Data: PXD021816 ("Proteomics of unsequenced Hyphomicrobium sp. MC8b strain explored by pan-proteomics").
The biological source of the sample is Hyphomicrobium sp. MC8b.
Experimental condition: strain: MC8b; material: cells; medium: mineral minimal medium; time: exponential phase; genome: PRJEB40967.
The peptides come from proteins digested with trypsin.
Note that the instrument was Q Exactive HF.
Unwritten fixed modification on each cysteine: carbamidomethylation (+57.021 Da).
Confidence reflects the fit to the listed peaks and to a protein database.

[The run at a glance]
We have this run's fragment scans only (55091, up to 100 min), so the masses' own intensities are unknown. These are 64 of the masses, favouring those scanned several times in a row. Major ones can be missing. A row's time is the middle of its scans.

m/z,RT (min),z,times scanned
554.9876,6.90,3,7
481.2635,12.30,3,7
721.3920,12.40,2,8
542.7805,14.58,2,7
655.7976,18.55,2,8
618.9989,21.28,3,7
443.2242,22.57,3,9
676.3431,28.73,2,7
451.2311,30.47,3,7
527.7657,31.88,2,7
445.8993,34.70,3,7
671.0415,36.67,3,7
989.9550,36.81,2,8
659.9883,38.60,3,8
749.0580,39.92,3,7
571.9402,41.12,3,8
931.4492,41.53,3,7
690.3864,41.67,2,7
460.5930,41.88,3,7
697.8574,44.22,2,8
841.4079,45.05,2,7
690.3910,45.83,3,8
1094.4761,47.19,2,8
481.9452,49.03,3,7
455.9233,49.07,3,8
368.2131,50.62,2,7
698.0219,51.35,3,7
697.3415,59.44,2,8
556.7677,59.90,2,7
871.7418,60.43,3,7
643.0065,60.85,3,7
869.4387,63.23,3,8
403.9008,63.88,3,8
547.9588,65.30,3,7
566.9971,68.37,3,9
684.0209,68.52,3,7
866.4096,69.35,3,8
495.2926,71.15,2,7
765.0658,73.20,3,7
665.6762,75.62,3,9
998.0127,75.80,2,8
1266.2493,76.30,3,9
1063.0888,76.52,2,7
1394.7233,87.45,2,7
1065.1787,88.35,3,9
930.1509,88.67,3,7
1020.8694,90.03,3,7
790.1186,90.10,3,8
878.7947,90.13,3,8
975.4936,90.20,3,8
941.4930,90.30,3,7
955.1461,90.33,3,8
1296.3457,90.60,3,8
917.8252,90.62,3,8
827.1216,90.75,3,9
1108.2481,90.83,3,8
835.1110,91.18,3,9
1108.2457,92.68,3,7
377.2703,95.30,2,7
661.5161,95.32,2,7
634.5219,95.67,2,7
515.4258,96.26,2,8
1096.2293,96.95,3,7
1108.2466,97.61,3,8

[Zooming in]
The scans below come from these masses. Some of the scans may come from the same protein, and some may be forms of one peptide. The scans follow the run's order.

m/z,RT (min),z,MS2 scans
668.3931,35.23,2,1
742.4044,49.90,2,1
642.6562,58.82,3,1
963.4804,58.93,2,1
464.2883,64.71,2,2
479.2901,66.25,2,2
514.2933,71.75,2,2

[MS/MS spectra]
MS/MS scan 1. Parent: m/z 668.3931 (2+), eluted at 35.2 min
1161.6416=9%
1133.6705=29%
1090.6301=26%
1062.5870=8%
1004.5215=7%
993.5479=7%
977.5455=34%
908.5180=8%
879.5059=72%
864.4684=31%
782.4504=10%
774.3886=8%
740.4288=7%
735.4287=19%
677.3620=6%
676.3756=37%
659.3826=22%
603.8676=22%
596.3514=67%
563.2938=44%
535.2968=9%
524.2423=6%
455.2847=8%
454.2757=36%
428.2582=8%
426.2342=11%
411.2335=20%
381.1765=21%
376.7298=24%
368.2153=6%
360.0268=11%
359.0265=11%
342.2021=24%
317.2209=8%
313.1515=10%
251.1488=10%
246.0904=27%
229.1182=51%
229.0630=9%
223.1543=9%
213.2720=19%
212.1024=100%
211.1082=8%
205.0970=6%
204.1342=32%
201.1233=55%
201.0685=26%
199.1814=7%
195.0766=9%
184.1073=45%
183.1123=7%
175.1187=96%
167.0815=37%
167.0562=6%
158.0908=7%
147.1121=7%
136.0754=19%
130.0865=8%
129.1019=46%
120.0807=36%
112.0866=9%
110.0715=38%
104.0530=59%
Marked peaks:
112.0866  R-NH3 immonium
158.0908  y1-NH3
175.1187  y1
201.1233  a2
211.1082  b2-H2O
229.1182  b2
342.2021  b3
368.2153  y7-NH3++
376.7298  y7++
411.2335  y4-NH3
428.2582  y4
455.2847  b4
596.3514  y6
603.8676  y11++
659.3826  prec-H2O++
735.4287  y7-NH3
740.4288  b6
864.4684  y8-NH3
908.5180  b8
977.5455  y9-NH3
1062.5870  b10
1090.6301  y10-NH3
ID: EVLLERPAPGVR (99%)
From: Uncharacterized conserved protein (SAMN04488557_2143, A0A1I7NGU5, Hyphomicrobium facile)

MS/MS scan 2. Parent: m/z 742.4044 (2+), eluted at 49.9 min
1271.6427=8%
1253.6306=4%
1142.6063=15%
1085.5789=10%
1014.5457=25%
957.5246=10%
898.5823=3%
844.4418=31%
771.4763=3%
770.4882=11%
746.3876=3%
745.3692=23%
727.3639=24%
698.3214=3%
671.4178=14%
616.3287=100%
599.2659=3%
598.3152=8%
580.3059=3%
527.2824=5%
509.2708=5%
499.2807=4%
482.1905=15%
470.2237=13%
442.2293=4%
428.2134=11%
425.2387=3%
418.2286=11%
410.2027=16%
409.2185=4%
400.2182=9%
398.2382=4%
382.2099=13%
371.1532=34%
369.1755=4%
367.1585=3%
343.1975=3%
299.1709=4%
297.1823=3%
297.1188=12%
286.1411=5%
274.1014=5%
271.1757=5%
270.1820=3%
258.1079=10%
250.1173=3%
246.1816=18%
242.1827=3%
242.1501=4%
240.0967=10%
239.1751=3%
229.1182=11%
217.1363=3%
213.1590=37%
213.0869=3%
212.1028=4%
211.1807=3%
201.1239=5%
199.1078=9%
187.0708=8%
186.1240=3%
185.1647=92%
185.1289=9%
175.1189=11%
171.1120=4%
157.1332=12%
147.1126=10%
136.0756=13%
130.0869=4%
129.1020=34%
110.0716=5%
Marked peaks:
129.1020  y1-H2O
130.0869  y1-NH3
147.1126  y1
171.1120  internal GL
185.1647  a2
187.0708  internal EG
199.1078  internal PT
201.1239  internal VE-CO
213.1590  b2
229.1182  internal VE
240.0967  internal EGA-H2O
242.1501  internal AGL
246.1816  y2
258.1079  internal EGA
270.1820  internal GLV
274.1014  internal TGD
286.1411  internal VEG
299.1709  internal GAGL
343.1975  y3-H2O
371.1532  internal PTGD
400.2182  y4-H2O
418.2286  y4
470.2237  internal PTGDV
509.2708  b6-H2O
527.2824  b6
598.3152  y6-H2O
616.3287  y6
727.3639  y7-H2O
745.3692  y7
844.4418  y8
957.5246  y9
1014.5457  y10
1085.5789  y11
1142.6063  y12
1253.6306  y13-H2O
1271.6427  y13
ID: LVEGAGLVEPTGDVK (99%)
From: a variant or close relative of Uncharacterized conserved protein (SAMN04488557_2143, A0A1I7NGU5, Hyphomicrobium facile)

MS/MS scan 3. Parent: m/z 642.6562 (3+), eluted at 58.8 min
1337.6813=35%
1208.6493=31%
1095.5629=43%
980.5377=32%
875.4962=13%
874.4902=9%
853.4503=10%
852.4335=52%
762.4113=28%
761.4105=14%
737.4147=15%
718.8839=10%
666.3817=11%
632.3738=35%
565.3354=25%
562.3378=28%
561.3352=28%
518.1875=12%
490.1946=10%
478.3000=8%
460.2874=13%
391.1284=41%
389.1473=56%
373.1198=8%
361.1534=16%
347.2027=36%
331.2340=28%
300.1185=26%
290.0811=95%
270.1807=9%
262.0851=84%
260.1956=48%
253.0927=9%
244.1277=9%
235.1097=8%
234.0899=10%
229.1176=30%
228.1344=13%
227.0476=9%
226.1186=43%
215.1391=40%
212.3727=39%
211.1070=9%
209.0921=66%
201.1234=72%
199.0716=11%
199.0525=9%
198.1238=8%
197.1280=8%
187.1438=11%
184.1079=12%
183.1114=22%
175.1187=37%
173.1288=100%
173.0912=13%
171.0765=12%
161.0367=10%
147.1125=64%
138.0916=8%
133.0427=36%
Marked peaks:
133.0427  C(cam) immonium
147.1125  y1
173.1288  a2
183.1114  b2-H2O
201.1234  b2
260.1956  y2
331.2340  y3
361.1534  b3
373.1198  internal TCE-H2O
389.1473  internal CEV
391.1284  internal TCE
460.2874  y4-H2O
478.3000  y4
490.1946  b4
518.1875  internal CEVT[+27.9949]
565.3354  y5
666.3817  y6
718.8839  y13++
737.4147  y7
852.4335  y8
980.5377  y9
1095.5629  y10
1208.6493  y11
1337.6813  y12
ID: VTCEVT[+27.9949]LDKDATSFALK (85%)
From: Peroxiredoxin, Ohr subfamily (SAMN04488557_3407, A0A1I7NTG5, Hyphomicrobium facile)

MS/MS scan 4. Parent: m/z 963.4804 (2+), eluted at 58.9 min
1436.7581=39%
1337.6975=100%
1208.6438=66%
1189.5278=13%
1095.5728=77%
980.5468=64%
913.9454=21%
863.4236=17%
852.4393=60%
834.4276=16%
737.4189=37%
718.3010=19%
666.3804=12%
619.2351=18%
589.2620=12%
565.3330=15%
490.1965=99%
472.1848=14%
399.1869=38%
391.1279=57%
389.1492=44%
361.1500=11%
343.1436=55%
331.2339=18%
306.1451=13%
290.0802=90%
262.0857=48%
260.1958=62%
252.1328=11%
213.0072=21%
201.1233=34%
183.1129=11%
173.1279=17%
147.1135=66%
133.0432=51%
The same neutral mass as scan 3, in a different charge state and at about the same time. Shared peaks include scan 3's y5, y6, y7, y8, y9, y10, y11 and y12.
Marked peaks:
133.0432  C(cam) immonium
147.1135  y1
173.1279  a2
183.1129  b2-H2O
201.1233  b2
260.1958  y2
262.0857  internal TC
290.0802  internal CE
306.1451  internal SFA
331.2339  y3
343.1436  b3-H2O
361.1500  b3
389.1492  internal CEV
391.1279  internal TCE
472.1848  b4-H2O
490.1965  b4
565.3330  y5
589.2620  b5
666.3804  y6
718.3010  b6
737.4189  y7
834.4276  y8-H2O
852.4393  y8
863.4236  y15++
913.9454  y16++
980.5468  y9
1095.5728  y10
1189.5278  b10
1208.6438  y11
1337.6975  y12
1436.7581  y13
ID: VTCEVT[+27.9949]LDKDATSFALK (90%)
From: Peroxiredoxin, Ohr subfamily (SAMN04488557_3407, A0A1I7NTG5, Hyphomicrobium facile)

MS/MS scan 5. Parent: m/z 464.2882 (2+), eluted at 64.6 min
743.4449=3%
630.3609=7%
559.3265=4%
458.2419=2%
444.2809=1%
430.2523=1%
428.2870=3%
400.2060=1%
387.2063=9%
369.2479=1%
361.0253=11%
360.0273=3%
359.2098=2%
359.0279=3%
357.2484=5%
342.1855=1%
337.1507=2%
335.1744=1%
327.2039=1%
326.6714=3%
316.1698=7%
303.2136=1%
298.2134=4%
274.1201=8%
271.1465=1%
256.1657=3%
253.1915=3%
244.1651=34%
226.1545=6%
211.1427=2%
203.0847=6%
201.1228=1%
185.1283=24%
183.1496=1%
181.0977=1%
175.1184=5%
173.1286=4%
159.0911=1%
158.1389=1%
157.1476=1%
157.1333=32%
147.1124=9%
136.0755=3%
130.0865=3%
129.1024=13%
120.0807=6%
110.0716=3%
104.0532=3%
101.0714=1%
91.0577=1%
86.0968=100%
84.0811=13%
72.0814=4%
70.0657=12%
Marked peaks:
70.0657  P immonium
84.0811  K-NH3 immonium
86.0968  L/I immonium
104.0532  M immonium
129.1024  y1-H2O
130.0865  y1-NH3
147.1124  y1
157.1333  a2
183.1496  internal LP-CO
185.1283  b2
203.0847  internal AM
211.1427  internal LP
226.1545  y2-H2O
244.1651  y2
256.1657  internal ALA
274.1201  internal AMA
298.2134  b3
316.1698  internal LAM
357.2484  y3
369.2479  b4
387.2063  internal ALAM
428.2870  y4
559.3265  y5
630.3609  y6
743.4449  y7
ID: LALAMALPK (99%)
From: Peroxiredoxin, Ohr subfamily (SAMN04488557_3407, A0A1I7NTG5, Hyphomicrobium facile)

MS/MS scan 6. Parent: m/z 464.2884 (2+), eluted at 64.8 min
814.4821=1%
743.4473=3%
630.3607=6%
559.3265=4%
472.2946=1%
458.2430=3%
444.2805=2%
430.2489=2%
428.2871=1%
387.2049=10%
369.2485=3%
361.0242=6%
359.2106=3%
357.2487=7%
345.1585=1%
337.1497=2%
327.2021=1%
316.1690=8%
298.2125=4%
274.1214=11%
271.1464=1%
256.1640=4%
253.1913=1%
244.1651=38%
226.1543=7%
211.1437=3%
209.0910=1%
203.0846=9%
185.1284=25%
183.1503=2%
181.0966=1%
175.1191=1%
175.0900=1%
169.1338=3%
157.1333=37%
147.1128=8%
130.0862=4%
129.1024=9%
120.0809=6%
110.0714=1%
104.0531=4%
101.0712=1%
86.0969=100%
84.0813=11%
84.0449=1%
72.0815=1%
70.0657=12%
Same precursor as scan 5 and at about the same time. Recurring here: scan 5's b4, y1, y2, y3, y4, y5, y6 and y7.
Marked peaks:
70.0657  P immonium
84.0813  K-NH3 immonium
86.0969  L/I immonium
104.0531  M immonium
129.1024  y1-H2O
130.0862  y1-NH3
147.1128  y1
157.1333  a2
175.0900  internal AM-CO
183.1503  internal LP-CO
185.1284  b2
203.0846  internal AM
211.1437  internal LP
226.1543  y2-H2O
244.1651  y2
256.1640  internal ALA
274.1214  internal AMA
298.2125  b3
316.1690  internal LAM
357.2487  y3
369.2485  b4
387.2049  internal ALAM
428.2871  y4
559.3265  y5
630.3607  y6
743.4473  y7
814.4821  y8
ID: LALAMALPK (99%)
From: Peroxiredoxin, Ohr subfamily (SAMN04488557_3407, A0A1I7NTG5, Hyphomicrobium facile)

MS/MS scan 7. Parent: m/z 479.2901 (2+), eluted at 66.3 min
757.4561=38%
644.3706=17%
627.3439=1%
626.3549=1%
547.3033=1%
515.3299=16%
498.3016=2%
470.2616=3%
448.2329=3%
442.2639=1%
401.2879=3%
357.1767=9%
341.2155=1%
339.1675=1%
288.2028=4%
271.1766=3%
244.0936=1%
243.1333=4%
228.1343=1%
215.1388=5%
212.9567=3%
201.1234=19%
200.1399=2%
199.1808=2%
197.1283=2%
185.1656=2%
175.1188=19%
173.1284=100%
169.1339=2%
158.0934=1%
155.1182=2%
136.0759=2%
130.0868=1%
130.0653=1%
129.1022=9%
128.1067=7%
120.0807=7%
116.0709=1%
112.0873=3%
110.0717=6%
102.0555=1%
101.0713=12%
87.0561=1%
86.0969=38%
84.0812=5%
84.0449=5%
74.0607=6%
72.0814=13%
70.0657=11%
Marked peaks:
72.0814  V immonium
74.0607  a1
84.0449  E-H2O immonium
86.0969  L/I immonium
87.0561  N immonium
102.0555  E immonium
112.0873  R-NH3 immonium
158.0934  y1-NH3
173.1284  a2
175.1188  y1
200.1399  internal NL-CO
201.1234  b2
215.1388  internal LE-CO
228.1343  internal NL
243.1333  internal LE
244.0936  internal EN
271.1766  y2-NH3
288.2028  y2
339.1675  internal LEN-H2O
341.2155  internal NLL
357.1767  internal LEN
401.2879  y3
470.2616  internal LENL
498.3016  y4-NH3
515.3299  y4
627.3439  y5-NH3
644.3706  y5
757.4561  y6
ID: TVLENLLR (99%)
From: Methionine biosynthesis protein MetW (SAMN04488557_2756, A0A1I7NQ06, Hyphomicrobium facile)

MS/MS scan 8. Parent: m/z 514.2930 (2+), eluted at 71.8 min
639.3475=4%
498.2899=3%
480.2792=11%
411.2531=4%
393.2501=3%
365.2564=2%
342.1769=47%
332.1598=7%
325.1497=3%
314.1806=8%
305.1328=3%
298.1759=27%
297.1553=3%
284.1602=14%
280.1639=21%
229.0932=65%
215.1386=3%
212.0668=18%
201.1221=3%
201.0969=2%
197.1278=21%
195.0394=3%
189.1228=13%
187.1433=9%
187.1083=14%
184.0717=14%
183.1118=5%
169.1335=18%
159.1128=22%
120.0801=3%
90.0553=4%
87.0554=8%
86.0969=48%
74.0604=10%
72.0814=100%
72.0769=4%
Marked peaks:
72.0814  V immonium
74.0604  T immonium
86.0969  L/I immonium
87.0554  a1
90.0553  y1
159.1128  internal SV-CO
169.1335  internal PV-CO
183.1118  internal VT-H2O
187.1083  internal SV
187.1433  internal TL-CO
189.1228  y2
197.1278  internal PV
201.0969  a2
201.1221  internal VT
212.0668  b2-NH3
215.1386  internal TL
229.0932  b2
280.1639  internal PVT-H2O
298.1759  internal PVT
314.1806  a3
325.1497  b3-NH3
342.1769  b3
498.2899  internal PVTLS
639.3475  b6
ID: NNIPVTLSVA (98%)
From: Peroxiredoxin, Ohr subfamily (SAMN04488557_3407, A0A1I7NTG5, Hyphomicrobium facile)

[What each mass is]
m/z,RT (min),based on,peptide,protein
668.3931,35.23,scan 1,EVLLERPAPGVR,Uncharacterized conserved protein (A0A1I7NGU5)
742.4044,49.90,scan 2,LVEGAGLVEPTGDVK,a variant or close relative of Uncharacterized conserved protein (A0A1I7NGU5)
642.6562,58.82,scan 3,VTCEVT[+27.9949]LDKDATSFALK,"Peroxiredoxin, Ohr subfamily (A0A1I7NTG5)"
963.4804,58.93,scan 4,VTCEVT[+27.9949]LDKDATSFALK,"Peroxiredoxin, Ohr subfamily (A0A1I7NTG5)"
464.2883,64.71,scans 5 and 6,LALAMALPK,"Peroxiredoxin, Ohr subfamily (A0A1I7NTG5)"
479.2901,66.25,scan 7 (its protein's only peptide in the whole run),TVLENLLR,Methionine biosynthesis protein MetW (A0A1I7NQ06) (rests on one peptide)
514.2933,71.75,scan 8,NNIPVTLSVA,"Peroxiredoxin, Ohr subfamily (A0A1I7NTG5)"

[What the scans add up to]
- Scans 1 and 2: 2 peptides of Uncharacterized conserved protein (SAMN04488557_2143, A0A1I7NGU5, Hyphomicrobium facile) or of its close relatives.
- Scans 3, 4, 5, 6 and 8: 3 peptides of Peroxiredoxin, Ohr subfamily (SAMN04488557_3407, A0A1I7NTG5, Hyphomicrobium facile). These scans cover residues 24-32, 75-91 and 125-134 of its 134 residues.